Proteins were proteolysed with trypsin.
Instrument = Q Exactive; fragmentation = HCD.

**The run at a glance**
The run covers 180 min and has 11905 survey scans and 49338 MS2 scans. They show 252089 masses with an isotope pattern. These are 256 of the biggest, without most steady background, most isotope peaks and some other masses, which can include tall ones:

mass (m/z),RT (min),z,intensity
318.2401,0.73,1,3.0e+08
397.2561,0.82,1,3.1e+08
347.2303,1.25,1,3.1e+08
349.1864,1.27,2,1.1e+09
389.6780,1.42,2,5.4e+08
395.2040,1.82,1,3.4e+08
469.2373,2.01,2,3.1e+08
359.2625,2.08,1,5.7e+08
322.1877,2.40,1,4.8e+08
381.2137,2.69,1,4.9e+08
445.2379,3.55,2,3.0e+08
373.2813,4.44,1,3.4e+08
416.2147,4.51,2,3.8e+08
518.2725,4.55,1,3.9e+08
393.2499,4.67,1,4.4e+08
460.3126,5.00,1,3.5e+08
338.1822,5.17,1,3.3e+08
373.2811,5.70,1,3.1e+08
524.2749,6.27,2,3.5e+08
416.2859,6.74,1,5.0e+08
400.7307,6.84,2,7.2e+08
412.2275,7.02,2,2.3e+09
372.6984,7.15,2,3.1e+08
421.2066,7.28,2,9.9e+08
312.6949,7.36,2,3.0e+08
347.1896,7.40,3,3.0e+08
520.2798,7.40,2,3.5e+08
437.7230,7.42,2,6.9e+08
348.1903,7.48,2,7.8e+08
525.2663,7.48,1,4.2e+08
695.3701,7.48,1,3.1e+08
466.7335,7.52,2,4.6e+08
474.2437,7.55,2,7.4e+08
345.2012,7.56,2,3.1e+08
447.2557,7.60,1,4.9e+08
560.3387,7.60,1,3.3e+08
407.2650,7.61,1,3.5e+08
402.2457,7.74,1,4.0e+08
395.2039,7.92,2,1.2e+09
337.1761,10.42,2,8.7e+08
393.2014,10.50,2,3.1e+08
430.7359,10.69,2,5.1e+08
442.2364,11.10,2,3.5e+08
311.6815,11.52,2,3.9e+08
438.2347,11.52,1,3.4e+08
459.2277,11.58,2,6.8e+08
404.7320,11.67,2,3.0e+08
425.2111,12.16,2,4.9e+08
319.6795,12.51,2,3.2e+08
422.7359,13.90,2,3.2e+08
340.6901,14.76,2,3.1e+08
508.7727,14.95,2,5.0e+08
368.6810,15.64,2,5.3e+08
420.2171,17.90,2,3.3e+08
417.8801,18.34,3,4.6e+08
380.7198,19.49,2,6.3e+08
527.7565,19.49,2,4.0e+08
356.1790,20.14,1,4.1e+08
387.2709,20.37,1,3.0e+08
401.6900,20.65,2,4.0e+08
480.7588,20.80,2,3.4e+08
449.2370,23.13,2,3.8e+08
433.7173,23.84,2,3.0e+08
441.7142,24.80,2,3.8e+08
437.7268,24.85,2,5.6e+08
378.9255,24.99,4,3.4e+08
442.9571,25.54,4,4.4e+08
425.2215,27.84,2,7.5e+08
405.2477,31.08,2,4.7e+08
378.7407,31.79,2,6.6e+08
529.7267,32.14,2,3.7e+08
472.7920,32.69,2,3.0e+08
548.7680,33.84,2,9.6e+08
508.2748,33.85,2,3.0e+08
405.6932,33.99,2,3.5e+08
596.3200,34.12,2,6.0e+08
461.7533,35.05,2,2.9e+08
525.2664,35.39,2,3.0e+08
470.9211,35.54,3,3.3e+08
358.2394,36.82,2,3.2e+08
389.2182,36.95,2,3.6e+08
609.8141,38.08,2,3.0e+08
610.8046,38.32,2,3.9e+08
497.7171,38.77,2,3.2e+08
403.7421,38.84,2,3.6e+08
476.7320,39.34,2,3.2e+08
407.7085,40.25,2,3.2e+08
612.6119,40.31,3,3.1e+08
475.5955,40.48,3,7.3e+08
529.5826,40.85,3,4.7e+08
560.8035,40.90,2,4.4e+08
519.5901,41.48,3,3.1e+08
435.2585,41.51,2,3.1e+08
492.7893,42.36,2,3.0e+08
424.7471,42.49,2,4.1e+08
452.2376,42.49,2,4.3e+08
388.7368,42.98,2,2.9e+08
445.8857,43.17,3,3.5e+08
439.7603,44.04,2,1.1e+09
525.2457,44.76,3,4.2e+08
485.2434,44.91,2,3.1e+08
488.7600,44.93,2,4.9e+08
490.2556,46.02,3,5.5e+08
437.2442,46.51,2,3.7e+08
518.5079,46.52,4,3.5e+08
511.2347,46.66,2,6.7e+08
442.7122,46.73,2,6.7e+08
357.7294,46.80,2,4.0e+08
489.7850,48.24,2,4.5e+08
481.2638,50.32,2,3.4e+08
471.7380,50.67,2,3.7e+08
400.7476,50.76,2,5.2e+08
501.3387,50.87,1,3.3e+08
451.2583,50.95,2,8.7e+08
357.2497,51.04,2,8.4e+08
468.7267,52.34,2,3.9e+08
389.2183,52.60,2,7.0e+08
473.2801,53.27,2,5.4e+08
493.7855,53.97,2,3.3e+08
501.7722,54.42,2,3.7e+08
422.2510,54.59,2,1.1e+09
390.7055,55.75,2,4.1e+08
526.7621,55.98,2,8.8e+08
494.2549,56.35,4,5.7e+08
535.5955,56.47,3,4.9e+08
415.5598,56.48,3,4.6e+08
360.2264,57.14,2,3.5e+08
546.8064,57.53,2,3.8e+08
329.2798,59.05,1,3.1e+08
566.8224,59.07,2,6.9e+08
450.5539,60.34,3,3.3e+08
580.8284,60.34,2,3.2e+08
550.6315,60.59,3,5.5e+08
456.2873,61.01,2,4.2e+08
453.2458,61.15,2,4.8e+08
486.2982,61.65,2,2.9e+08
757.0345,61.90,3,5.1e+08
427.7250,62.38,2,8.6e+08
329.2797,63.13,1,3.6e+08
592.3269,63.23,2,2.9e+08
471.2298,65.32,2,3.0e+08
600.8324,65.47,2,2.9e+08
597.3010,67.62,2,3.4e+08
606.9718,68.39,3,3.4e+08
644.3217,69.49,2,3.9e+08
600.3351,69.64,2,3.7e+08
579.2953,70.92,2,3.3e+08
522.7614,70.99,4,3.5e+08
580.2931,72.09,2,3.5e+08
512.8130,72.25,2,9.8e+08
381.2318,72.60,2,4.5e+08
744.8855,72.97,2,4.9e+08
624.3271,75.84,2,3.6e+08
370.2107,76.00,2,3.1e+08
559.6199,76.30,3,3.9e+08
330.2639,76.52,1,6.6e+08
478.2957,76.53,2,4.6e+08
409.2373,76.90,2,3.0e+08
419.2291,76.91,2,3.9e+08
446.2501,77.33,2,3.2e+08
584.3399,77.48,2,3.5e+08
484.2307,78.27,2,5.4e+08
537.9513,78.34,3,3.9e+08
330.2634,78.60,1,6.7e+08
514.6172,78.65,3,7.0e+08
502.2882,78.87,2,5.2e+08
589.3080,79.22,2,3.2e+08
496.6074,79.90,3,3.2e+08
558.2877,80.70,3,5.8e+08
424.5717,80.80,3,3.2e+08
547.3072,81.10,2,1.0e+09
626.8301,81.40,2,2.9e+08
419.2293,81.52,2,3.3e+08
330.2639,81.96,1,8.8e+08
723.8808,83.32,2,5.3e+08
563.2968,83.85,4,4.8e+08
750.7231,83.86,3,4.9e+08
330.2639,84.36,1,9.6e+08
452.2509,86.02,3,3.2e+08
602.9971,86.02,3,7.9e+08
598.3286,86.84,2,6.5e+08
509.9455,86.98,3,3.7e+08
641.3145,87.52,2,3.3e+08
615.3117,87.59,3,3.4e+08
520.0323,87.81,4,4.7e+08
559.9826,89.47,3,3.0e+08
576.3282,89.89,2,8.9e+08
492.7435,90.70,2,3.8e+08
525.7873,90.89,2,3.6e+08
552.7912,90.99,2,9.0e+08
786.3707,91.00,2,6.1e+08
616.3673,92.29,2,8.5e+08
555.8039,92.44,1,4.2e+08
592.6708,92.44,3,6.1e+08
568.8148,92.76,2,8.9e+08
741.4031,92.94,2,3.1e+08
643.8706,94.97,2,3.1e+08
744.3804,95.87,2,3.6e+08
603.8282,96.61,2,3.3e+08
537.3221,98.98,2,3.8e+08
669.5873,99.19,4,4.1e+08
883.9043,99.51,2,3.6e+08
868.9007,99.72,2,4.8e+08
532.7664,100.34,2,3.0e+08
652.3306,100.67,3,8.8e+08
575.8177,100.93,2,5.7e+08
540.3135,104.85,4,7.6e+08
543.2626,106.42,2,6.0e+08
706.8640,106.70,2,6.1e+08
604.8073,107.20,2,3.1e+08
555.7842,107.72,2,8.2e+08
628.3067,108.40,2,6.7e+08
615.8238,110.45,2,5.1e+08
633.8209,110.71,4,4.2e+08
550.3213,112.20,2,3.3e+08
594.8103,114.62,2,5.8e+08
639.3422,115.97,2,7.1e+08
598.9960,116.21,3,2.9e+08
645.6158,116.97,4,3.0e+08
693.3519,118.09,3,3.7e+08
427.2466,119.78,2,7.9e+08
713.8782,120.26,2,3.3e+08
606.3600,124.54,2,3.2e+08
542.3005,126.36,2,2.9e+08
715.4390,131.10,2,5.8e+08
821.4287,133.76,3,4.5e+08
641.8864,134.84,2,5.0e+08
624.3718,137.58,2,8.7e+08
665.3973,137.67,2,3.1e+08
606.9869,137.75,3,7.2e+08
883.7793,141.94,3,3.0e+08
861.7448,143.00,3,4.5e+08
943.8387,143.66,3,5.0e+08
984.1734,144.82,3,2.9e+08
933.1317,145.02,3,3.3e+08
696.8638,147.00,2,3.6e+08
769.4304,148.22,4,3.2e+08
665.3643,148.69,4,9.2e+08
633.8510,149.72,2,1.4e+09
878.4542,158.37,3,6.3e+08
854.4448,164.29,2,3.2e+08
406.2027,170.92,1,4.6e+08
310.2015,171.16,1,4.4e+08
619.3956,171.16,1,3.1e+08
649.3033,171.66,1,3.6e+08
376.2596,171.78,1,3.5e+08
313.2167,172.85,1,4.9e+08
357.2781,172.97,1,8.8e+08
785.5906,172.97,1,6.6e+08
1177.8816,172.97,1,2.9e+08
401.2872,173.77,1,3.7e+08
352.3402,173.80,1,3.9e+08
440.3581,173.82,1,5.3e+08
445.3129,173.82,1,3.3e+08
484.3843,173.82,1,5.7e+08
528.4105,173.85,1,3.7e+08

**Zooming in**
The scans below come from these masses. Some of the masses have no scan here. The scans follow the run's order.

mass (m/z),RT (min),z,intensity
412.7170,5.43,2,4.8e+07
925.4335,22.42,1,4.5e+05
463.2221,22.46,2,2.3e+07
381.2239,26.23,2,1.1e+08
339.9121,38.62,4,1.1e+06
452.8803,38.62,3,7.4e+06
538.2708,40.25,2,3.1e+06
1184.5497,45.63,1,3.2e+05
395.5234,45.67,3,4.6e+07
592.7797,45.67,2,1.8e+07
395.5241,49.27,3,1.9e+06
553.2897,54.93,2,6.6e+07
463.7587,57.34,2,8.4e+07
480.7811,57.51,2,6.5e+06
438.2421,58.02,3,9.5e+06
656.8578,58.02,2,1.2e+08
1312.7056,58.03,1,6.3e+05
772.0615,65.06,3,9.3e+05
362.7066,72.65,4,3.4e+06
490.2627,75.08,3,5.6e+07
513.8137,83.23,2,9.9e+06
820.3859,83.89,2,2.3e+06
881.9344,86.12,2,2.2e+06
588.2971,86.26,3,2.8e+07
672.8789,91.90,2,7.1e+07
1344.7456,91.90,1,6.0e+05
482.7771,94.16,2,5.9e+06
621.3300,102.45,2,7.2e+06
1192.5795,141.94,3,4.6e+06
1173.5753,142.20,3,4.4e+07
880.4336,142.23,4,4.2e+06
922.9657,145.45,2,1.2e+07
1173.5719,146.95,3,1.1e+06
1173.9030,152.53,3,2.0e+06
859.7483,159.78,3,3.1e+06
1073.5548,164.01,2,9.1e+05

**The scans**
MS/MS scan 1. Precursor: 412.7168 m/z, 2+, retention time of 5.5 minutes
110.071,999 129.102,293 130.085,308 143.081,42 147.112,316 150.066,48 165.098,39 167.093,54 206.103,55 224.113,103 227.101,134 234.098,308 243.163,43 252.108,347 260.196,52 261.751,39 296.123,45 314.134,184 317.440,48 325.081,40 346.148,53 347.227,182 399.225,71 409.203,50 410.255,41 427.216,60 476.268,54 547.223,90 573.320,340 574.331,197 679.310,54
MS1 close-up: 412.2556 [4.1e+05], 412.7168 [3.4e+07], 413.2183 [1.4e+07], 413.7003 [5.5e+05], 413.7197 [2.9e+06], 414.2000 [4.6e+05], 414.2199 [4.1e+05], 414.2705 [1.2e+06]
Fragment matches: 147.112 y1 | 260.196 y2 | 476.268 y4 | 573.320 y5 | 252.108 b2 | 129.102 y1-18 | 130.085 y1-17 | 234.098 b2-18 | 547.223 b5-18 | 224.113 a2 | 296.123 internal PSE-18 | 314.134 internal PSE | 427.216 internal PSEL | 110.071 immonium H
Possible peptides: {"NHPSELK": 0.65}

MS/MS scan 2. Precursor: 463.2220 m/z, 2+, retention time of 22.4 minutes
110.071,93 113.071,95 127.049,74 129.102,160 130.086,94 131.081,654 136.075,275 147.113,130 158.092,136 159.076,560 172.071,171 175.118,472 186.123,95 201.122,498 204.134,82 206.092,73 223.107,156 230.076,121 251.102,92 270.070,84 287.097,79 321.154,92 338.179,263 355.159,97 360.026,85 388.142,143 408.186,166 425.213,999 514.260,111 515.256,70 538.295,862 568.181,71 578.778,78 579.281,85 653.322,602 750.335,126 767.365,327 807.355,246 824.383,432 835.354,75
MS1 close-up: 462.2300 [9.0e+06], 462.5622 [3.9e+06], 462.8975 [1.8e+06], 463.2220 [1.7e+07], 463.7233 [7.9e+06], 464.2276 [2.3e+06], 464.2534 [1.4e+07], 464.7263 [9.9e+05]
Fragment matches: 175.118 y1 | 338.179 y2 | 425.213 y3 | 538.295 y4 | 653.322 y5 | 767.365 y6 | 824.383 y7 | 159.076 b2 | 388.142 b4 | 158.092 y1-17 | 321.154 y2-17 | 408.186 y3-17 | 750.335 y6-17 | 807.355 y7-17 | 131.081 a2 | 172.071 internal GN | 201.122 internal LS | 223.107 internal SY-28 | 230.076 internal ND | 251.102 internal SY | 287.097 internal GND | 136.075 immonium Y
Possible peptides: {"TGNDLSYR": 0.99}

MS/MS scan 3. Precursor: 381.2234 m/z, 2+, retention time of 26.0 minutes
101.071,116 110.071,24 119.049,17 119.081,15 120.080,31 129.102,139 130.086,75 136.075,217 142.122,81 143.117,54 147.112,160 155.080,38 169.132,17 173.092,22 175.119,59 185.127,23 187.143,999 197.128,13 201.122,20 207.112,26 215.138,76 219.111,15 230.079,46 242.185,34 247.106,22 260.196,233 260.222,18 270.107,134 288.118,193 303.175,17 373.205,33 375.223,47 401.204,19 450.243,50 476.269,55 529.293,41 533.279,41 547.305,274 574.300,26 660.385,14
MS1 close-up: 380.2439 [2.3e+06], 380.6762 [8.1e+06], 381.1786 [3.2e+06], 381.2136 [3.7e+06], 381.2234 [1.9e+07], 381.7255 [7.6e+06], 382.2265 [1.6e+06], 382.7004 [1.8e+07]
Fragment matches: 147.112 y1 | 260.196 y2 | 375.223 y3 | 476.269 y4 | 547.305 y5 | 660.385 y6 | 215.138 b2 | 129.102 y1-18 | 130.086 y1-17 | 242.185 y2-18 | 529.293 y5-18 | 197.128 b2-18 | 187.143 a2 | 155.080 internal AT-18 | 173.092 internal AT | 185.127 internal IA | 270.107 internal ATD-18 | 288.118 internal ATD | 401.204 internal IATD
Possible peptides: {"TIATDLK": 0.95}

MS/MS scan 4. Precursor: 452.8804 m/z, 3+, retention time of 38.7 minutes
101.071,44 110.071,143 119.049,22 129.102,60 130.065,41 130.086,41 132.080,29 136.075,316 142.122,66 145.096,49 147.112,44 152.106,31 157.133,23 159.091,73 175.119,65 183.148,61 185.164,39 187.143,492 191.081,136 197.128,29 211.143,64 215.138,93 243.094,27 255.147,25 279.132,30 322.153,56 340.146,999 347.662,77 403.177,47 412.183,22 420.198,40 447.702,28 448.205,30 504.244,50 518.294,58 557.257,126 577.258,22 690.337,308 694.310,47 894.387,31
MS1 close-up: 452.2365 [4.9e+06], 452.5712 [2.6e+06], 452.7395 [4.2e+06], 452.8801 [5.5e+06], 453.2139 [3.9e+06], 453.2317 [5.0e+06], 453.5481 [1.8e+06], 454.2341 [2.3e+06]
Fragment matches: 175.119 y1 | 420.198 y3 | 557.257 y4 | 279.132 y4^2+ | 694.310 y5 | 347.662 y5^2+ | 412.183 y6^2+ | 894.387 y7 | 447.702 y7^2+ | 504.244 y8^2+ | 403.177 y3-17 | 322.153 a2 | 110.071 immonium H | 136.075 immonium Y | 159.091 immonium W | 448.205 y7^2+ isotope
Possible peptides: {"YWLAEHHNMR": 0.99}

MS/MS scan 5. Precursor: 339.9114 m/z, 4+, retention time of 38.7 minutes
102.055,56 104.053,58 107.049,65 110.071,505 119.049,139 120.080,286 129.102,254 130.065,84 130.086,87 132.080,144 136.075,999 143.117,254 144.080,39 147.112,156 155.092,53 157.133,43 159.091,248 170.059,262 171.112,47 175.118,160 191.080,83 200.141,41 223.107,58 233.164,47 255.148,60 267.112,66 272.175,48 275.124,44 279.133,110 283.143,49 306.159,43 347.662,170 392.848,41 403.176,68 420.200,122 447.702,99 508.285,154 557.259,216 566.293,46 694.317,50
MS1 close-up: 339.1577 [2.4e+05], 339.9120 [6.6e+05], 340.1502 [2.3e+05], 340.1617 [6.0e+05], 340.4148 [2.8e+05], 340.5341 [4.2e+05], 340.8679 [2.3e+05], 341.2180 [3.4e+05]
The same neutral mass as scan 4, in a different charge state and at about the same time. Shared peaks include that scan's y1, y3, y4, y4^2+, y5, y5^2+ and y7^2+.
Fragment matches: 175.118 y1 | 306.159 y2 | 420.200 y3 | 557.259 y4 | 279.133 y4^2+ | 694.317 y5 | 347.662 y5^2+ | 275.124 y6^3+ | 447.702 y7^2+ | 403.176 y3-17 | 102.055 immonium E | 104.053 immonium M | 110.071 immonium H | 136.075 immonium Y | 159.091 immonium W
Possible peptides: {"YWLAEHHNMR": 0.99}

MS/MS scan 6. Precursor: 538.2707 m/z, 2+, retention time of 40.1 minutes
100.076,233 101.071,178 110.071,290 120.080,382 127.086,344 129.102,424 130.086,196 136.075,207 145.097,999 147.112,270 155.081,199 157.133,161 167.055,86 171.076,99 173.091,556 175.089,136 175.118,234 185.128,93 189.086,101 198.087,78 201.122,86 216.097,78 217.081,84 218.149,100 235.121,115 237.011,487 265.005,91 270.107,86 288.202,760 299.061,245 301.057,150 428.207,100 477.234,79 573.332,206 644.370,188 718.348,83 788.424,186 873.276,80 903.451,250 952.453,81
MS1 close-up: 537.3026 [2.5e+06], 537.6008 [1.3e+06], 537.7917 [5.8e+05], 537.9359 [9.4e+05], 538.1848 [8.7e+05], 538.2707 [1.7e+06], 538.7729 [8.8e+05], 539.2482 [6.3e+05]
Fragment matches: 175.118 y1 | 288.202 y2 | 573.332 y5 | 644.370 y6 | 788.424 y8 | 903.451 y9 | 173.091 b2 | 155.081 b2-18 | 270.107 b3-18 | 145.097 a2 | 189.086 internal TD-28 | 198.087 internal GSA-18 | 216.097 internal GSA | 217.081 internal TD
Possible peptides: {"ATDGSAGIDLR": 0.99}

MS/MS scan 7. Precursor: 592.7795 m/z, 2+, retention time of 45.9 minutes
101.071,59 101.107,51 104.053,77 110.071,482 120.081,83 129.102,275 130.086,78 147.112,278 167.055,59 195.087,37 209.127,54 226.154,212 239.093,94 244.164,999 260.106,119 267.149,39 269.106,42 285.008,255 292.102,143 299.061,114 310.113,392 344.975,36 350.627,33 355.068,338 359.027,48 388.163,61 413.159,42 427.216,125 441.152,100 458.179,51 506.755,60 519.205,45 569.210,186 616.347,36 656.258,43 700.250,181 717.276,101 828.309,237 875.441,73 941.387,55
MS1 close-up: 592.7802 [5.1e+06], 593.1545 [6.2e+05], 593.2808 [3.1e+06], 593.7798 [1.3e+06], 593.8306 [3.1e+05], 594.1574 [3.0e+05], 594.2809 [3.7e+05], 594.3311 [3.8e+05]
Fragment matches: 147.112 y1 | 244.164 y2 | 616.347 y5 | 875.441 y7 | 506.755 y8^2+ | 310.113 b3 | 441.152 b4 | 569.210 b5 | 700.250 b6 | 350.627 b6^2+ | 828.309 b7 | 941.387 b8 | 129.102 y1-18 | 130.086 y1-17 | 226.154 y2-18 | 292.102 b3-18 | 413.159 a4 | 195.087 internal GH | 260.106 internal MQ | 269.106 internal HM | 388.163 internal QMQ | 519.205 internal MQMQ | 101.071 immonium Q | 101.107 immonium K | 104.053 immonium M | 110.071 immonium H
Possible peptides: {"DGHMQMQIPK": 0.99}

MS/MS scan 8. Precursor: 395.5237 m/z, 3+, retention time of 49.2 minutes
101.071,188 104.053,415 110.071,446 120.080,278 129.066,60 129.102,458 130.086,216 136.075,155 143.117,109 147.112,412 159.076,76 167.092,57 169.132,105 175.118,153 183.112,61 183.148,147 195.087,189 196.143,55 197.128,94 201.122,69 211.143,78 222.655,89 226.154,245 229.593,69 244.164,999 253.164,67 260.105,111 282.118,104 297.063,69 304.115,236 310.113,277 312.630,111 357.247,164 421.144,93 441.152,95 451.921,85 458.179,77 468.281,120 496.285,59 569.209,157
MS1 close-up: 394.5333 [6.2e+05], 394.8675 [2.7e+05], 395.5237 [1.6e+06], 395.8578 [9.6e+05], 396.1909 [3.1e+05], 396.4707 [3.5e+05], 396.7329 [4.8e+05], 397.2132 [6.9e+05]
Same neutral mass as scan 7, at another charge, but 3 min later. Recurring here: that scan's b3, b4, b5, y1 and y2.
Fragment matches: 147.112 y1 | 244.164 y2 | 357.247 y3 | 310.113 b3 | 441.152 b4 | 569.209 b5 | 129.102 y1-18 | 130.086 y1-17 | 226.154 y2-18 | 468.281 y4-17 | 282.118 a3 | 167.092 internal GH-28 | 183.148 internal IP-28 | 195.087 internal GH | 211.143 internal IP | 260.105 internal MQ | 101.071 immonium Q | 104.053 immonium M | 110.071 immonium H
Possible peptides: {"DGHMQMQIPK": 0.99}

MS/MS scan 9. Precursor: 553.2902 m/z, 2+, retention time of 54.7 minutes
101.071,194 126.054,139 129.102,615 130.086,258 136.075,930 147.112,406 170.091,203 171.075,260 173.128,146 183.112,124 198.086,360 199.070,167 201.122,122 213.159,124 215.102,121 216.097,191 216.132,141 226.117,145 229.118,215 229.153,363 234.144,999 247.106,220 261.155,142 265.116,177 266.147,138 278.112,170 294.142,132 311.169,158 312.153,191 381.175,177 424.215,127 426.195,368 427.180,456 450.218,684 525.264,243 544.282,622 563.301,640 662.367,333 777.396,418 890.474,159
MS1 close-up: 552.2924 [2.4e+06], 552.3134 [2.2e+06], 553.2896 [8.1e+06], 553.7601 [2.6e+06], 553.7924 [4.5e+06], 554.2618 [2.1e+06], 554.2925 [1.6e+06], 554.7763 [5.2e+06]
Fragment matches: 147.112 y1 | 234.144 y2 | 450.218 y4 | 563.301 y5 | 662.367 y6 | 777.396 y7 | 890.474 y8 | 216.097 b2 | 129.102 y1-18 | 130.086 y1-17 | 216.132 y2-18 | 198.086 b2-18 | 199.070 b2-17 | 311.169 b3-18 | 312.153 b3-17 | 426.195 b4-18 | 427.180 b4-17 | 525.264 b5-18 | 101.071 a1 | 544.282 prec-18^2+ | 173.128 internal SL-28 | 183.112 internal SL-18 | 201.122 internal SL | 213.159 internal VL | 215.102 internal DV | 229.118 internal LD
Possible peptides: {"QSLDVLSESK": 0.99}

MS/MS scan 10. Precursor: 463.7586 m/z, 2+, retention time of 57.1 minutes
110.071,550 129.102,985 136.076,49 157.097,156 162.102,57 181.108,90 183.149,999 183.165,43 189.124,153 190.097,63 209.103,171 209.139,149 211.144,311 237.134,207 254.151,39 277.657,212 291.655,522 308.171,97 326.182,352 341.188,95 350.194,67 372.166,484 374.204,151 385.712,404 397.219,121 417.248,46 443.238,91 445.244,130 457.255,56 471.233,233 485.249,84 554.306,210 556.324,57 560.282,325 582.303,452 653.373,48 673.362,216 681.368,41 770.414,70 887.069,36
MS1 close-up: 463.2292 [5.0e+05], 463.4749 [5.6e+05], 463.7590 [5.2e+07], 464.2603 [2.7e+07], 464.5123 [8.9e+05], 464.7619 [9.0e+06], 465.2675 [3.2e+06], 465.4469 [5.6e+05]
Fragment matches: 189.124 y2 | 326.182 y3 | 397.219 y4 | 560.282 y5 | 673.362 y6 | 770.414 y7 | 385.712 y7^2+ | 157.097 b2 | 254.151 b3 | 308.171 y3-18 | 129.102 a2 | 372.166 internal YAH | 374.204 internal PLY | 445.244 internal PLYA | 471.233 internal YAHV | 485.249 internal LYAH | 582.303 internal PLYAH | 681.368 internal PLYAHV | 110.071 immonium H | 136.076 immonium Y
Possible peptides: {"GVPLYAHVA": 0.99}

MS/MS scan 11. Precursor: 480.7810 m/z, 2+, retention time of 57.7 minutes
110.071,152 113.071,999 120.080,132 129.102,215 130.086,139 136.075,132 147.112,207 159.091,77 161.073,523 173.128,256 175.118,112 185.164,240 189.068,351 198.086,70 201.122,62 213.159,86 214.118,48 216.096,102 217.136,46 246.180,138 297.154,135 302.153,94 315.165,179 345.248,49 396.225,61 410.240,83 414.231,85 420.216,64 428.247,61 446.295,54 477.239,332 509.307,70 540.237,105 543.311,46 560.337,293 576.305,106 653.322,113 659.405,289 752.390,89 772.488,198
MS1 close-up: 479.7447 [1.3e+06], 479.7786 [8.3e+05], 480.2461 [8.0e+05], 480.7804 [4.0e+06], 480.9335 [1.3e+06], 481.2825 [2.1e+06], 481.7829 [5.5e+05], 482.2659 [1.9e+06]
Fragment matches: 147.112 y1 | 246.180 y2 | 345.248 y3 | 446.295 y4 | 560.337 y5 | 659.405 y6 | 772.488 y7 | 189.068 b2 | 302.153 b3 | 129.102 y1-18 | 130.086 y1-17 | 543.311 y5-17 | 161.073 a2 | 297.154 internal VNT-18 | 315.165 internal VNT | 414.231 internal VNTV | 428.247 internal LVNT
Possible peptides: {"GMLVNTVVK": 0.99}

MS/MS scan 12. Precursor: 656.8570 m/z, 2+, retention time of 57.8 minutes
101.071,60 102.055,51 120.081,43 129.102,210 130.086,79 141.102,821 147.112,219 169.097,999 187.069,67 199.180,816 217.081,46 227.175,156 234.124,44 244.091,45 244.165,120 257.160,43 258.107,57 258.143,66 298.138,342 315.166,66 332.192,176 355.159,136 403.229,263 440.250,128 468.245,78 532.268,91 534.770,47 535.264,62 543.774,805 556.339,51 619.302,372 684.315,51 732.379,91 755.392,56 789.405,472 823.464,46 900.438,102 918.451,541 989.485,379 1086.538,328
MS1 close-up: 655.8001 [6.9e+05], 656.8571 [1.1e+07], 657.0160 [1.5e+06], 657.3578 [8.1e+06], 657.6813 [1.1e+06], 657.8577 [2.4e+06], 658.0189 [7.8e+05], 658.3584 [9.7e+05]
Fragment matches: 147.112 y1 | 332.192 y3 | 403.229 y4 | 532.268 y5 | 619.302 y6 | 732.379 y7 | 789.405 y8 | 918.451 y9 | 989.485 y10 | 1086.538 y11 | 543.774 y11^2+ | 227.175 b2 | 129.102 y1-18 | 130.086 y1-17 | 257.160 y2-18 | 258.143 y2-17 | 315.166 y3-17 | 900.438 y9-18 | 534.770 y11-18^2+ | 535.264 y11-17^2+ | 199.180 a2 | 141.102 internal PA-28 | 169.097 internal PA | 187.069 internal EG | 217.081 internal SE | 258.107 internal AEG | 298.138 internal PAE | 355.159 internal PAEG | 468.245 internal PAEGL | 101.071 immonium Q | 102.055 immonium E
Possible peptides: {"LIPAEGLSEAGQK": 0.99}

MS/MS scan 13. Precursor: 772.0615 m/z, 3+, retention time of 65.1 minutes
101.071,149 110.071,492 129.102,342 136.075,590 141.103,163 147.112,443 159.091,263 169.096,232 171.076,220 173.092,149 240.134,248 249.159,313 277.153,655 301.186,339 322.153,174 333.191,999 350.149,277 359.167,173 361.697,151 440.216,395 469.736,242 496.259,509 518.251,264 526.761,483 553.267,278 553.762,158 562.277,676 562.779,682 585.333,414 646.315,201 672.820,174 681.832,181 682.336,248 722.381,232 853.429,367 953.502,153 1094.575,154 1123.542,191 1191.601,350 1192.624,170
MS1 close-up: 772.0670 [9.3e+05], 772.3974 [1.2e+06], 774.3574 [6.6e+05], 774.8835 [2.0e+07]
Fragment matches: 147.112 y1 | 853.429 y8 | 1094.575 y11 | 359.167 b3 | 585.333 b5 | 722.381 b6 | 361.697 b6^2+ | 469.736 b8^2+ | 526.761 b9^2+ | 1123.542 b10 | 562.277 b10^2+ | 646.315 b12^2+ | 681.832 b13^2+ | 129.102 y1-18 | 518.251 b9-17^2+ | 553.267 b10-18^2+ | 553.762 b10-17^2+ | 672.820 b13-18^2+ | 141.103 internal AP-28 | 169.096 internal AP | 240.134 internal APA | 101.071 immonium Q | 110.071 immonium H | 136.075 immonium Y | 562.779 b10^2+ isotope | 682.336 b13^2+ isotope
Possible peptides: {"SRDIIHTDNAPAAVGTYSQAVK": 0.99}

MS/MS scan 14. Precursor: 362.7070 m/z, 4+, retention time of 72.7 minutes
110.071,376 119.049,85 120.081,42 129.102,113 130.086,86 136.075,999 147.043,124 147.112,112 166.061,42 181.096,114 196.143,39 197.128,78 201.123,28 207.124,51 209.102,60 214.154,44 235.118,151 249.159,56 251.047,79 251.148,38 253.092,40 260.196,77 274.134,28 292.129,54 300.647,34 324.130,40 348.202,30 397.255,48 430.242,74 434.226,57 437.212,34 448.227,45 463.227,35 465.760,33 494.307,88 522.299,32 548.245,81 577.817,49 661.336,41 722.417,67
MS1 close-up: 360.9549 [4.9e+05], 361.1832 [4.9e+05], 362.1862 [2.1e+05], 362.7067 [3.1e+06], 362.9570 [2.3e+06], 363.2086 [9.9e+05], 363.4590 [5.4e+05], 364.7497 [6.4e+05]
Fragment matches: 147.112 y1 | 260.196 y2 | 397.255 y3 | 494.307 y4 | 722.417 y6 | 430.242 y7^2+ | 465.760 y8^2+ | 522.299 y9^2+ | 129.102 y1-18 | 130.086 y1-17 | 577.817 y10-17^2+ | 249.159 a2 | 207.124 internal PH-28 | 209.102 internal AH | 235.118 internal PH | 251.148 internal HL | 253.092 internal HD | 292.129 internal YQ | 324.130 internal AHD | 348.202 internal LPH | 437.212 internal IAHD | 463.227 internal HDLP | 110.071 immonium H | 136.075 immonium Y
Possible peptides: {"IYQIAHDLPHLK": 0.99}

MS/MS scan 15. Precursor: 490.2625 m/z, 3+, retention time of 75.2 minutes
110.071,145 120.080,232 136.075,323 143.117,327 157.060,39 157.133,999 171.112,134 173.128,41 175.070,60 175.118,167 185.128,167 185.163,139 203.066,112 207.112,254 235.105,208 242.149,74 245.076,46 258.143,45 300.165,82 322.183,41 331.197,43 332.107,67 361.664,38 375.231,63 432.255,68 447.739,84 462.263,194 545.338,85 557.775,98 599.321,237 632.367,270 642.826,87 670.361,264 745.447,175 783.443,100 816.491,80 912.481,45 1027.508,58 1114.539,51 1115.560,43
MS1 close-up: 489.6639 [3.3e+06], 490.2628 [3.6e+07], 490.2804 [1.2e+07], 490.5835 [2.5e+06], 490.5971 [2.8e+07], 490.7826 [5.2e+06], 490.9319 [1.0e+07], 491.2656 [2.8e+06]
Fragment matches: 175.118 y1 | 375.231 y3 | 462.263 y4 | 599.321 y5 | 300.165 y5^2+ | 670.361 y6 | 783.443 y7 | 912.481 y8 | 1027.508 y9 | 1114.539 y10 | 557.775 y10^2+ | 642.826 y12^2+ | 185.128 b2 | 242.149 b3 | 447.739 y8-18^2+ | 157.133 a2 | 143.117 internal LG-28 | 157.060 internal SS-18 | 171.112 internal LG | 175.070 internal SS | 203.066 internal SD | 245.076 internal DE | 258.143 internal GLS | 322.183 internal LAH | 332.107 internal SDE | 110.071 immonium H
Possible peptides: {"ALGLSDELAHSSIR": 0.50, "AIGLSDELAHSSIR": 0.50}

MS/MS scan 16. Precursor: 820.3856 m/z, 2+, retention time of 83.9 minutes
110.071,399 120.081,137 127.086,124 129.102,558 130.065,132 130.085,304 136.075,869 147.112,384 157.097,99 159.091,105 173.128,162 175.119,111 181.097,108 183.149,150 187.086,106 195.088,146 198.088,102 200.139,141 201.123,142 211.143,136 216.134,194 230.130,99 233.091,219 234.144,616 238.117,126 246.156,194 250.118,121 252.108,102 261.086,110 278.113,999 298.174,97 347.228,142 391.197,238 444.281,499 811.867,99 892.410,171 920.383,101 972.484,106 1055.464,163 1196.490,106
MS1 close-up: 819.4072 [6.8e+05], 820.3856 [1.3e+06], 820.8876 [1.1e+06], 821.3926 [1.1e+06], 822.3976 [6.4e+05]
Fragment matches: 147.112 y1 | 234.144 y2 | 892.410 y8 | 1055.464 y9 | 129.102 y1-18 | 130.085 y1-17 | 216.134 y2-18 | 230.130 a2 | 136.075 immonium Y | 159.091 immonium W
Possible peptides: {"AWGPTAYC[Carbamidomethyl]AQLEGSK with an M+1 precursor": 0.30}

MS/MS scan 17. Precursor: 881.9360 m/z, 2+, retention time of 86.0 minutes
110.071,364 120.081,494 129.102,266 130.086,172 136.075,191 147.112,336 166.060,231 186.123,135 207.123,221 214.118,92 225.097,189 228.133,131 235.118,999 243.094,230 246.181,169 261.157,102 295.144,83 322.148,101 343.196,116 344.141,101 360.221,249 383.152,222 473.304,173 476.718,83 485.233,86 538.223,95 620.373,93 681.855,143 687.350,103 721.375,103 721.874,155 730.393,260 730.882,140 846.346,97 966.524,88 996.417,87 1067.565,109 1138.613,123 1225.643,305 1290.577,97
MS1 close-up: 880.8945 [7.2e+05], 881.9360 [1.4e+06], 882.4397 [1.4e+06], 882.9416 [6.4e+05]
Fragment matches: 147.112 y1 | 246.181 y2 | 360.221 y3 | 473.304 y4 | 620.373 y5 | 966.524 y8 | 1067.565 y9 | 1138.613 y10 | 1225.643 y11 | 681.855 y12^2+ | 730.393 y13^2+ | 538.223 b5 | 996.417 b10 | 1290.577 b12 | 129.102 y1-18 | 130.086 y1-17 | 343.196 y3-17 | 721.375 y13-18^2+ | 721.874 y13-17^2+ | 383.152 b4-18 | 186.123 internal NV-28 | 207.123 internal PH-28 | 214.118 internal NV | 225.097 internal HS | 228.133 internal IN | 235.118 internal PH | 261.157 internal FI | 295.144 internal FF | 322.148 internal PHS | 110.071 immonium H | 120.081 immonium F
Possible peptides: {"TSDPHSATAQFFINVK": 0.99}

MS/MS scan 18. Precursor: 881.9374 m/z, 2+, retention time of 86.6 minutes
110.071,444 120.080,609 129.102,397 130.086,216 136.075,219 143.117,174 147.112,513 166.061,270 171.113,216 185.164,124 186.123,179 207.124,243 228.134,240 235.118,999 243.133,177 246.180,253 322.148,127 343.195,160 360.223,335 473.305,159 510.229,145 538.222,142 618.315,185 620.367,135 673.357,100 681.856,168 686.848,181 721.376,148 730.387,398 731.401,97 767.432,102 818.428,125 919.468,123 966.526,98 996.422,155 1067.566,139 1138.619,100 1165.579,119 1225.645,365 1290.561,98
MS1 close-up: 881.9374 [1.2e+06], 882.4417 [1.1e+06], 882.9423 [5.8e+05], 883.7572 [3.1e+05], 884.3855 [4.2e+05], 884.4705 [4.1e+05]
The same precursor as scan 17. Shared peaks include that scan's y4, y5, y8, y9, y10, y11, y12^2+ and y13^2+.
Fragment matches: 147.112 y1 | 246.180 y2 | 360.223 y3 | 473.305 y4 | 620.367 y5 | 767.432 y6 | 966.526 y8 | 1067.566 y9 | 1138.619 y10 | 1225.645 y11 | 681.856 y12^2+ | 730.387 y13^2+ | 538.222 b5 | 996.422 b10 | 1290.561 b12 | 129.102 y1-18 | 130.086 y1-17 | 343.195 y3-17 | 673.357 y12-17^2+ | 721.376 y13-18^2+ | 510.229 a5 | 207.124 internal PH-28 | 228.134 internal IN | 235.118 internal PH | 322.148 internal PHS | 110.071 immonium H | 120.080 immonium F
Possible peptides: {"TSDPHSATAQFFINVK": 0.99}

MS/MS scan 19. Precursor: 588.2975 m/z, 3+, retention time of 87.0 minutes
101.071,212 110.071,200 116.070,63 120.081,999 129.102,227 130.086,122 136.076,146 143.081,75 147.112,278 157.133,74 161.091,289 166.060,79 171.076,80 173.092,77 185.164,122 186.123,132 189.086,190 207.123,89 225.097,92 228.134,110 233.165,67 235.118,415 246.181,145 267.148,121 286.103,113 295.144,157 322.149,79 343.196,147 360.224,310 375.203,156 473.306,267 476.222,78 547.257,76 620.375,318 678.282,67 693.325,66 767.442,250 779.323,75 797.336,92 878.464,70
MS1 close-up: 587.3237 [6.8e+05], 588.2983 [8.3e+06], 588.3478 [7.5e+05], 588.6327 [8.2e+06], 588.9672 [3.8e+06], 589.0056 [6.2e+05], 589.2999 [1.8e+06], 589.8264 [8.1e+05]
The same neutral mass as scan 18, at another charge and at about the same time. Shared peaks include scan 18's y1, y2, y3, y4, y5 and y6.
Fragment matches: 147.112 y1 | 246.181 y2 | 360.224 y3 | 473.306 y4 | 620.375 y5 | 767.442 y6 | 189.086 b2 | 797.336 b8 | 129.102 y1-18 | 130.086 y1-17 | 343.196 y3-17 | 171.076 b2-18 | 286.103 b3-18 | 678.282 b7-18 | 779.323 b8-18 | 693.325 b13-18^2+ | 161.091 a2 | 173.092 internal AT | 207.123 internal PH-28 | 225.097 internal HS | 228.134 internal IN | 235.118 internal PH | 267.148 internal FF-28 | 295.144 internal FF | 322.149 internal PHS | 375.203 internal FIN | 101.071 immonium Q | 110.071 immonium H | 120.081 immonium F
Possible peptides: {"TSDPHSATAQFFINVK": 0.99}

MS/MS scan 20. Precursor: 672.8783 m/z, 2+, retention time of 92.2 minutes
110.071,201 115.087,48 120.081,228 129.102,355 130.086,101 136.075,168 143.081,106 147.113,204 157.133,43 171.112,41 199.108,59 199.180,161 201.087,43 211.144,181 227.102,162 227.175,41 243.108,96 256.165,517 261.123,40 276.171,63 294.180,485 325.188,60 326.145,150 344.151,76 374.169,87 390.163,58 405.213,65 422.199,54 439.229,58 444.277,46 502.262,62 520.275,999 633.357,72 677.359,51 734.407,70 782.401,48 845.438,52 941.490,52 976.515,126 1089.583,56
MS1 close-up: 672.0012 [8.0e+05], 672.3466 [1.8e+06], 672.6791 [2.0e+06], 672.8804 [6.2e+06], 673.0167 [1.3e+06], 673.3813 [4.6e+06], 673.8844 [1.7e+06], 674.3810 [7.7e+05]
Fragment matches: 147.113 y1 | 294.180 y2 | 520.275 y4 | 633.357 y5 | 734.407 y6 | 976.515 y8 | 1089.583 y9 | 143.081 b2 | 256.165 b3 | 129.102 y1-18 | 130.086 y1-17 | 276.171 y2-18 | 405.213 y3-18 | 502.262 y4-18 | 845.438 y7-17 | 115.087 a2 | 199.108 internal PE-28 | 199.180 internal II-28 | 211.144 internal IP | 227.102 internal PE | 227.175 internal II | 243.108 internal NQ | 374.169 internal PEF | 120.081 immonium F
Possible peptides: {"AAIINQTIPEFK": 0.99}

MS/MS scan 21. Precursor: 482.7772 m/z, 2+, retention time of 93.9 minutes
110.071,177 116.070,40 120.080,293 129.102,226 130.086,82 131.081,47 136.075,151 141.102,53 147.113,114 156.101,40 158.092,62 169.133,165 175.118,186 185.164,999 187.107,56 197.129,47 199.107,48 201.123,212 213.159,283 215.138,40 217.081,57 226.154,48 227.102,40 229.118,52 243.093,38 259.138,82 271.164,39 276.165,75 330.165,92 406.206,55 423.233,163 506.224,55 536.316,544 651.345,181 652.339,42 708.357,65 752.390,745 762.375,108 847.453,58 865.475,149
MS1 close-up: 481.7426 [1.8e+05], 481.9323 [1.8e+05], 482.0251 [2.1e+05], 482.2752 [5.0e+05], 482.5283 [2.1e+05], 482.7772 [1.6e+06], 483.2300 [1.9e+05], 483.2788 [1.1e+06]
Fragment matches: 175.118 y1 | 276.165 y2 | 423.233 y3 | 536.316 y4 | 651.345 y5 | 752.390 y6 | 865.475 y7 | 213.159 b2 | 158.092 y1-17 | 259.138 y2-17 | 406.206 y3-17 | 185.164 a2 | 197.129 internal LT-18 | 201.123 internal DL-28 | 215.138 internal LT | 217.081 internal TD | 229.118 internal DL | 330.165 internal LTD | 120.080 immonium F
Possible peptides: {"VLTDLFTR": 0.99}

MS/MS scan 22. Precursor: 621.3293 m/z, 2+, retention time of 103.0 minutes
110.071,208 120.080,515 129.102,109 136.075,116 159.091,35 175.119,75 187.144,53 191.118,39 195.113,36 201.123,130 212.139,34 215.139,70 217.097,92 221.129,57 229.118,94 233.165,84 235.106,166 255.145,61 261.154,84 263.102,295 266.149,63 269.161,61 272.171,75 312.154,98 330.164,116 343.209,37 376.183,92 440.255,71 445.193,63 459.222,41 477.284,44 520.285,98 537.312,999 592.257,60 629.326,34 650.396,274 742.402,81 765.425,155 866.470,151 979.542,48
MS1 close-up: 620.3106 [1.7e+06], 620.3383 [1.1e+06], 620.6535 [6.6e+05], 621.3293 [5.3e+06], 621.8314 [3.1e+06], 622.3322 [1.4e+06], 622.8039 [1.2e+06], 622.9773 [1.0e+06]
Fragment matches: 175.119 y1 | 272.171 y2 | 343.209 y3 | 440.255 y4 | 537.312 y5 | 269.161 y5^2+ | 650.396 y6 | 765.425 y7 | 866.470 y8 | 979.542 y9 | 263.102 b2 | 376.183 b3 | 592.257 b5 | 255.145 y2-17 | 520.285 y5-17 | 459.222 b4-18 | 235.106 a2 | 187.144 internal LT-28 | 195.113 internal PP | 201.123 internal DL-28 | 215.139 internal LT | 229.118 internal DL | 266.149 internal PPA | 312.154 internal DLT-18 | 330.164 internal DLT | 445.193 internal DLTD | 120.080 immonium F
Possible peptides: {"FDLTDIPPAPR": 0.99}

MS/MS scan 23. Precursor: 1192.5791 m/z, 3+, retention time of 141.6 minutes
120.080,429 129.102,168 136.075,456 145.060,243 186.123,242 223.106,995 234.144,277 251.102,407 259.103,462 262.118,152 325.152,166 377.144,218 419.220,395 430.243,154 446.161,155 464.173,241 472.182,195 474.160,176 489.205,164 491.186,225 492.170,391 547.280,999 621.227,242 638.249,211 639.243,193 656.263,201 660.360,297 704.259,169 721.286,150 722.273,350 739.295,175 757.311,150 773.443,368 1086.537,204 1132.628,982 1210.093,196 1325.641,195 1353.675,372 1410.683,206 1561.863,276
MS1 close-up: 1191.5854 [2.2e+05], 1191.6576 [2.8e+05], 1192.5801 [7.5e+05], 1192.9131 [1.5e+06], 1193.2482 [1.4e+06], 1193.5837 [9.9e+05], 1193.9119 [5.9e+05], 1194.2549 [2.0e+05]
Fragment matches: 234.144 y2 | 419.220 y4 | 547.280 y6 | 660.360 y7 | 773.443 y8 | 1132.628 y11 | 1561.863 y14 | 1210.093 y22^2+ | 1353.675 y25^2+ | 251.102 b2 | 656.263 b6 | 757.311 b7 | 129.102 y1-18 | 377.144 b4-18 | 491.186 b5-18 | 492.170 b5-17 | 638.249 b6-18 | 639.243 b6-17 | 739.295 b7-18 | 223.106 a2 | 145.060 internal SG | 259.103 internal SGN | 262.118 internal NF | 430.243 internal PFK[Carbamidomethyl] | 120.080 immonium F | 136.075 immonium Y
Possible peptides: {"SYSGNFTIGTETFSGYTNSPFK[Carbamidomethyl]PYVLIGAGQSK": 0.40}

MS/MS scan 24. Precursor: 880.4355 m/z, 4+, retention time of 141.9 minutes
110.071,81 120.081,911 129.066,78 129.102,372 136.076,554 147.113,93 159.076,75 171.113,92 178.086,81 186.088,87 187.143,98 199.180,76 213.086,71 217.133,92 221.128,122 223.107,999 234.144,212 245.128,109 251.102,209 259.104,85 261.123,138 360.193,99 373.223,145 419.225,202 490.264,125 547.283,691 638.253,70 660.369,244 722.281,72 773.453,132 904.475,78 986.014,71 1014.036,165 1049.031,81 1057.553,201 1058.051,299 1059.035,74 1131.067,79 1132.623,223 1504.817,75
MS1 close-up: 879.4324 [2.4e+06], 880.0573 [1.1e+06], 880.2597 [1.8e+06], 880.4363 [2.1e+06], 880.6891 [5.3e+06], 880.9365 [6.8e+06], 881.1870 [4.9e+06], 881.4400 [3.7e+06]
Fragment matches: 147.113 y1 | 234.144 y2 | 419.225 y4 | 490.264 y5 | 547.283 y6 | 660.369 y7 | 773.453 y8 | 1014.036 y19^2+ | 1057.553 y20^2+ | 251.102 b2 | 129.102 y1-18 | 1049.031 y20-17^2+ | 638.253 b6-18 | 223.107 a2 | 129.066 internal GA | 159.076 internal GT | 171.113 internal IG | 186.088 internal GQ | 217.133 internal PF-28 | 245.128 internal PF | 259.104 internal SGN | 261.123 internal PY | 360.193 internal PYV | 373.223 internal PFK | 120.081 immonium F | 136.076 immonium Y | 1058.051 y20^2+ isotope
Possible peptides: {"SYSGNFTIGTETFSGYTNSPFKPYVLIGAGQSK": 0.90}

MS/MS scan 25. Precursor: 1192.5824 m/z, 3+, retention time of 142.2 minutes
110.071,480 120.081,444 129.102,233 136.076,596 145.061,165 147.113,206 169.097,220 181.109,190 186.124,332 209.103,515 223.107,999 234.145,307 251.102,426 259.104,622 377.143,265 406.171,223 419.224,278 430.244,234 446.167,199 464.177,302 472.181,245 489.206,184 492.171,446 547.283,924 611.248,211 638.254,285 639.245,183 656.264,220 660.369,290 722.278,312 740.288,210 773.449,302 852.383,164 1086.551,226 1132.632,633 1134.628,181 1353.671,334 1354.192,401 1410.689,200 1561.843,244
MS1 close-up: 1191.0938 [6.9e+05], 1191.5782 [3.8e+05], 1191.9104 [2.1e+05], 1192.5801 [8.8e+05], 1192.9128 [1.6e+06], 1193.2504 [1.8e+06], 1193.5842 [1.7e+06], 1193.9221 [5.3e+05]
Fragment matches: 147.113 y1 | 234.145 y2 | 419.224 y4 | 547.283 y6 | 660.369 y7 | 773.449 y8 | 1132.632 y11 | 1353.671 y25^2+ | 251.102 b2 | 656.264 b6 | 129.102 y1-18 | 377.143 b4-18 | 492.171 b5-17 | 638.254 b6-18 | 639.245 b6-17 | 740.288 b7-17 | 852.383 b8-18 | 223.107 a2 | 145.061 internal SG | 259.104 internal SGN | 406.171 internal SGNF | 430.244 internal PFK[Carbamidomethyl] | 120.081 immonium F | 136.076 immonium Y
Possible peptides: {"SYSGNFTIGTETFSGYTNSPFK[Carbamidomethyl]PYVLIGAGQSK": 0.30}

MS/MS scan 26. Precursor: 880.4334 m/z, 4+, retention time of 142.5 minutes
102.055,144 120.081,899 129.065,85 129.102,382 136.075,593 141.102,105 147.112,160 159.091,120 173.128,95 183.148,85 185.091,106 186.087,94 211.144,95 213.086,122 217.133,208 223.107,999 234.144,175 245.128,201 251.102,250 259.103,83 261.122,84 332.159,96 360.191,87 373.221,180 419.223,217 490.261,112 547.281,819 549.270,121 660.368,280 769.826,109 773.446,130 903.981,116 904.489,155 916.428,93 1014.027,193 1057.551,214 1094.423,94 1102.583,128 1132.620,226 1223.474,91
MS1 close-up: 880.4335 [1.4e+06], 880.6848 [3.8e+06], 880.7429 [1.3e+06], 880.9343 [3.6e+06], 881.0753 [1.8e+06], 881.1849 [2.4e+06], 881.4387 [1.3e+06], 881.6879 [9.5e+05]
Same precursor as scan 24. The peaks in common include that scan's y2, y4, y5, y6, y7, y8, y19^2+ and y20^2+.
Fragment matches: 147.112 y1 | 234.144 y2 | 419.223 y4 | 490.261 y5 | 547.281 y6 | 660.368 y7 | 773.446 y8 | 1132.620 y11 | 903.981 y17^2+ | 1014.027 y19^2+ | 1057.551 y20^2+ | 251.102 b2 | 129.102 y1-18 | 223.107 a2 | 129.065 internal GA | 185.091 internal SP | 186.087 internal GQ | 217.133 internal PF-28 | 245.128 internal PF | 259.103 internal SGN | 261.122 internal PY | 332.159 internal SPF | 360.191 internal PYV | 373.221 internal PFK | 102.055 immonium E | 120.081 immonium F | 136.075 immonium Y | 904.489 y17^2+ isotope
Possible peptides: {"SYSGNFTIGTETFSGYTNSPFKPYVLIGAGQSK": 0.90}

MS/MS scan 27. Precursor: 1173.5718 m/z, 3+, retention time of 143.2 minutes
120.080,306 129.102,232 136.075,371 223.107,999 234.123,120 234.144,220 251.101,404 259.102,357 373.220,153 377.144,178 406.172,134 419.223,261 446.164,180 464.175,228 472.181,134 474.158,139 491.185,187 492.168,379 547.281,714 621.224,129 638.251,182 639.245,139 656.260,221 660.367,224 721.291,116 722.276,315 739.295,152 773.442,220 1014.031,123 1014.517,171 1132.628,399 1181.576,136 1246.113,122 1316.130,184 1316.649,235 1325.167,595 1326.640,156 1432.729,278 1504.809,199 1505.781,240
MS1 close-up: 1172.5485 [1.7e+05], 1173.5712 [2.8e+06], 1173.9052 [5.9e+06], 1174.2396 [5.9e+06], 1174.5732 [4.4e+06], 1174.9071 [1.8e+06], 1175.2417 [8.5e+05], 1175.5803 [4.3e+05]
Same neutral mass as scan 26, in a different charge state. The peaks in common include that scan's b2, y2, y4, y6, y7, y8, y11 and y19^2+.
Fragment matches: 234.144 y2 | 419.223 y4 | 547.281 y6 | 660.367 y7 | 773.442 y8 | 1132.628 y11 | 1014.031 y19^2+ | 1246.113 y23^2+ | 1325.167 y25^2+ | 1505.781 y28^2+ | 251.101 b2 | 656.260 b6 | 129.102 y1-18 | 1316.649 y25-17^2+ | 377.144 b4-18 | 491.185 b5-18 | 492.168 b5-17 | 638.251 b6-18 | 639.245 b6-17 | 739.295 b7-18 | 223.107 a2 | 259.102 internal SGN | 373.220 internal PFK | 406.172 internal SGNF | 120.080 immonium F | 136.075 immonium Y
Possible peptides: {"SYSGNFTIGTETFSGYTNSPFKPYVLIGAGQSK": 0.90}

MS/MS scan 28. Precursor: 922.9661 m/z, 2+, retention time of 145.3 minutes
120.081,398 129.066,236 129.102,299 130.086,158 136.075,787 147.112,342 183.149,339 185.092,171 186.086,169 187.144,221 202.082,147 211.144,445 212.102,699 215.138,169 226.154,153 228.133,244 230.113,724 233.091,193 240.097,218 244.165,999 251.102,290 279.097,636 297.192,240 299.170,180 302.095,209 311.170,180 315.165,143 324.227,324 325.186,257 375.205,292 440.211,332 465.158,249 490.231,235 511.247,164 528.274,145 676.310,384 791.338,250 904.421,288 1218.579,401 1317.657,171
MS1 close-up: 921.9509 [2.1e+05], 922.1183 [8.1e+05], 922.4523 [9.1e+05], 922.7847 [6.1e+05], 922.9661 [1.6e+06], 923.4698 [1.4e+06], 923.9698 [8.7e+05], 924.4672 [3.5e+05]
Fragment matches: 147.112 y1 | 244.165 y2 | 375.205 y3 | 490.231 y4 | 676.310 y5 | 791.338 y6 | 904.421 y7 | 1218.579 y10 | 1317.657 y11 | 129.066 b2 | 230.113 b3 | 528.274 b6 | 129.102 y1-18 | 130.086 y1-17 | 226.154 y2-18 | 212.102 b3-18 | 325.186 b4-18 | 440.211 b5-17 | 511.247 b6-17 | 186.086 internal NA | 187.144 internal TL-28 | 202.082 internal SN | 215.138 internal TL | 228.133 internal LN | 299.170 internal LNA | 315.165 internal SNI
Possible peptides: {"GATLNAVSNILDWDMPK": 0.99}

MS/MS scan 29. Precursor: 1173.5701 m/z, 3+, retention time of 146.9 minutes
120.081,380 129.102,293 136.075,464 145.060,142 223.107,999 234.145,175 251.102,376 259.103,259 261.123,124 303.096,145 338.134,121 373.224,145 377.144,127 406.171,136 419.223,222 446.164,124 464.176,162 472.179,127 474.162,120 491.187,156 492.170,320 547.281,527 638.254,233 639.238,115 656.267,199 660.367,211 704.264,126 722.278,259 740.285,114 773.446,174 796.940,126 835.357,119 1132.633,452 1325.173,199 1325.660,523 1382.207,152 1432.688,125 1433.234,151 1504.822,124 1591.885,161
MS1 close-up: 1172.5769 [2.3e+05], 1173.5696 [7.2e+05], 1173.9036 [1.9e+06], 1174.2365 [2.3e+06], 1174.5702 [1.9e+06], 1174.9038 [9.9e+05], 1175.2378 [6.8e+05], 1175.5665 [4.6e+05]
Same precursor as scan 27, but 4 min later. Shared peaks include that scan's b6, y2, y4, y6, y7, y8, y11 and y25^2+.
Fragment matches: 234.145 y2 | 419.223 y4 | 547.281 y6 | 660.367 y7 | 773.446 y8 | 1132.633 y11 | 1591.885 y15 | 1325.173 y25^2+ | 251.102 b2 | 338.134 b3 | 656.267 b6 | 129.102 y1-18 | 377.144 b4-18 | 491.187 b5-18 | 492.170 b5-17 | 638.254 b6-18 | 639.238 b6-17 | 740.285 b7-17 | 223.107 a2 | 145.060 internal SG | 259.103 internal SGN | 261.123 internal PY | 373.224 internal PFK | 406.171 internal SGNF | 120.081 immonium F | 136.075 immonium Y
Possible peptides: {"SYSGNFTIGTETFSGYTNSPFKPYVLIGAGQSK": 0.90}

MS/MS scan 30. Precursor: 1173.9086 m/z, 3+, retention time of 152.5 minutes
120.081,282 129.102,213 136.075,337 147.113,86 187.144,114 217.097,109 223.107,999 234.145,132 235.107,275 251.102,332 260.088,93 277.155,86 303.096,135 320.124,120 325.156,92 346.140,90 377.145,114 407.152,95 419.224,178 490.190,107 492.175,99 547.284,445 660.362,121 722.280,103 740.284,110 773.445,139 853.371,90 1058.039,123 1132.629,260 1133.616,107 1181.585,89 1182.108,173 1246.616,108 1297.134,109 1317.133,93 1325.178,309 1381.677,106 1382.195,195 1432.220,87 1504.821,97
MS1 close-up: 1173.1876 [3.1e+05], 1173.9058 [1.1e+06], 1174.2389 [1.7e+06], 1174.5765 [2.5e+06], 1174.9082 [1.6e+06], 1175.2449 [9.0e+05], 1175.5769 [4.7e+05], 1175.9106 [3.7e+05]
Relative to scan 24, this peptide measures about 0.99 Da heavier. Recurring here: scan 24's b2, y1, y2, y4, y6, y7 and y8. Moved by the same mass, divided by the ion's charge: that scan's y20^2+ to 1058.039.
Fragment matches: 147.113 y1 | 234.145 y2 | 419.224 y4 | 547.284 y6 | 660.362 y7 | 773.445 y8 | 1132.629 y11 | 1058.039 y20^2+ | 1182.108 y22^2+ | 1246.616 y23^2+ | 1297.134 y24^2+ | 1382.195 y26^2+ | 251.102 b2 | 129.102 y1-18 | 1317.133 y25-17^2+ | 320.124 b3-18 | 377.145 b4-18 | 492.175 b5-17 | 740.284 b7-17 | 853.371 b8-17 | 223.107 a2 | 217.097 internal FS-18 | 235.107 internal FS | 120.081 immonium F | 136.075 immonium Y
Possible peptides: {"SYSGNFTIGTETFSGYTN[Deamidated]SPFKPYVLIGAGQSK": 0.70}

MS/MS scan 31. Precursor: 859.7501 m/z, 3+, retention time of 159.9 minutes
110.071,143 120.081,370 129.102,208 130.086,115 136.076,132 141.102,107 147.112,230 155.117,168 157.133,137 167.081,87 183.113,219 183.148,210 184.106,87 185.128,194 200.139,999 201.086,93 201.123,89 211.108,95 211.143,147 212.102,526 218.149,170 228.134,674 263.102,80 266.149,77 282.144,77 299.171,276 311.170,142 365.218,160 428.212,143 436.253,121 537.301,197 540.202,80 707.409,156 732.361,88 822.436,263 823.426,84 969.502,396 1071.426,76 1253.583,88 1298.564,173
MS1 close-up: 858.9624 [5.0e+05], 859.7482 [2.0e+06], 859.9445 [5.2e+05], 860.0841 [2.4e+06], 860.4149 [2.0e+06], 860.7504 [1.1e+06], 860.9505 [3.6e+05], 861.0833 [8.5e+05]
Fragment matches: 147.112 y1 | 218.149 y2 | 365.218 y3 | 183.113 y3^2+ | 436.253 y4 | 537.301 y5 | 707.409 y7 | 822.436 y8 | 969.502 y9 | 228.134 b2 | 299.171 b3 | 428.212 b4 | 1298.564 b12 | 129.102 y1-18 | 130.086 y1-17 | 201.123 y2-17 | 211.108 b2-17 | 282.144 b3-17 | 200.139 a2 | 157.133 internal LA-28 | 184.106 internal PN-28 | 185.128 internal LA | 201.086 internal AE | 212.102 internal PN | 263.102 internal FD | 311.170 internal PNV | 110.071 immonium H | 120.081 immonium F
Possible peptides: {"NLAEIMSHADTDPNVFDAVTAFAK": 0.99}

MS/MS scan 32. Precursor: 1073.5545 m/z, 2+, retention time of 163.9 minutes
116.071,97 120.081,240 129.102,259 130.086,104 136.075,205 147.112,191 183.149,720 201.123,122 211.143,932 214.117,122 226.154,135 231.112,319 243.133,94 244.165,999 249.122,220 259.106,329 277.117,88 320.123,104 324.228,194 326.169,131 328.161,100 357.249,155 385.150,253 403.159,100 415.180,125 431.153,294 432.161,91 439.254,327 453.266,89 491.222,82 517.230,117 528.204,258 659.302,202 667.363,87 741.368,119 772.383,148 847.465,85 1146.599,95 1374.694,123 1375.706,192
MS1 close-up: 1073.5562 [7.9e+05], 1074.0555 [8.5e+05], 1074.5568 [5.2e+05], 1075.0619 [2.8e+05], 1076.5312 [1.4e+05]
Fragment matches: 147.112 y1 | 244.165 y2 | 357.249 y3 | 847.465 y7 | 277.117 b2 | 659.302 b6 | 772.383 b7 | 129.102 y1-18 | 130.086 y1-17 | 226.154 y2-18 | 259.106 b2-18 | 431.153 b4-18 | 528.204 b5-18 | 249.122 a2 | 183.149 internal PL-28 | 211.143 internal PL | 214.117 internal NV | 320.123 internal FGD | 324.228 internal PLI | 326.169 internal DPL | 328.161 internal NVN | 415.180 internal DLDA | 439.254 internal DPLI | 491.222 internal NVNY | 667.363 internal PLIDLD | 120.081 immonium F | 136.075 immonium Y
Possible peptides: {"EFGDPLIDLDAINVNYIPK": 0.90}

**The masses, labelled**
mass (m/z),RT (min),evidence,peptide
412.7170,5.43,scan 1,NHPSELK (uncertain)
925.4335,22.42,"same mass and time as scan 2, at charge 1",TGNDLSYR
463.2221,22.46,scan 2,TGNDLSYR
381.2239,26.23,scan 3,TIATDLK
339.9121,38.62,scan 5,YWLAEHHNMR
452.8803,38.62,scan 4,YWLAEHHNMR
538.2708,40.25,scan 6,ATDGSAGIDLR
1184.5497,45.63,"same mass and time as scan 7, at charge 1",DGHMQMQIPK
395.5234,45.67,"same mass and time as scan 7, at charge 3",DGHMQMQIPK
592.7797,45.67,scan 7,DGHMQMQIPK
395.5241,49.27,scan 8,DGHMQMQIPK
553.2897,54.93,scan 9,QSLDVLSESK
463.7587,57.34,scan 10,GVPLYAHVA
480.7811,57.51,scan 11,GMLVNTVVK
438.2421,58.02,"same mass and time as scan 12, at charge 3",LIPAEGLSEAGQK
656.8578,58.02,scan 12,LIPAEGLSEAGQK
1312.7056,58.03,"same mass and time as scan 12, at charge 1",LIPAEGLSEAGQK
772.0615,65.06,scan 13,SRDIIHTDNAPAAVGTYSQAVK
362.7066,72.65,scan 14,IYQIAHDLPHLK
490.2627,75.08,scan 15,ALGLSDELAHSSIR (I or L uncertain)
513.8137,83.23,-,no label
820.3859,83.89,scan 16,AWGPTAYC[Carbamidomethyl]AQLEGSK with an M+1 precursor (only a guess)
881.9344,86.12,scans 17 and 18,TSDPHSATAQFFINVK
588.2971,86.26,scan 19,TSDPHSATAQFFINVK
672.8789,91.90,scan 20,AAIINQTIPEFK
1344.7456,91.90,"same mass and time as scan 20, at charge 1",AAIINQTIPEFK
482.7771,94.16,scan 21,VLTDLFTR
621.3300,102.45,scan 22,FDLTDIPPAPR
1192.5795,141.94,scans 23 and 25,SYSGNFTIGTETFSGYTNSPFK[Carbamidomethyl]PYVLIGAGQSK (only a guess)
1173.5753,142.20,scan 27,SYSGNFTIGTETFSGYTNSPFKPYVLIGAGQSK
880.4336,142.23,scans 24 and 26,SYSGNFTIGTETFSGYTNSPFKPYVLIGAGQSK
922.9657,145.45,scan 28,GATLNAVSNILDWDMPK
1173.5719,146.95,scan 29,SYSGNFTIGTETFSGYTNSPFKPYVLIGAGQSK
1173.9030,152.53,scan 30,SYSGNFTIGTETFSGYTN[Deamidated]SPFKPYVLIGAGQSK (uncertain)
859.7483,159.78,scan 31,NLAEIMSHADTDPNVFDAVTAFAK
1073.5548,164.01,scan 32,EFGDPLIDLDAINVNYIPK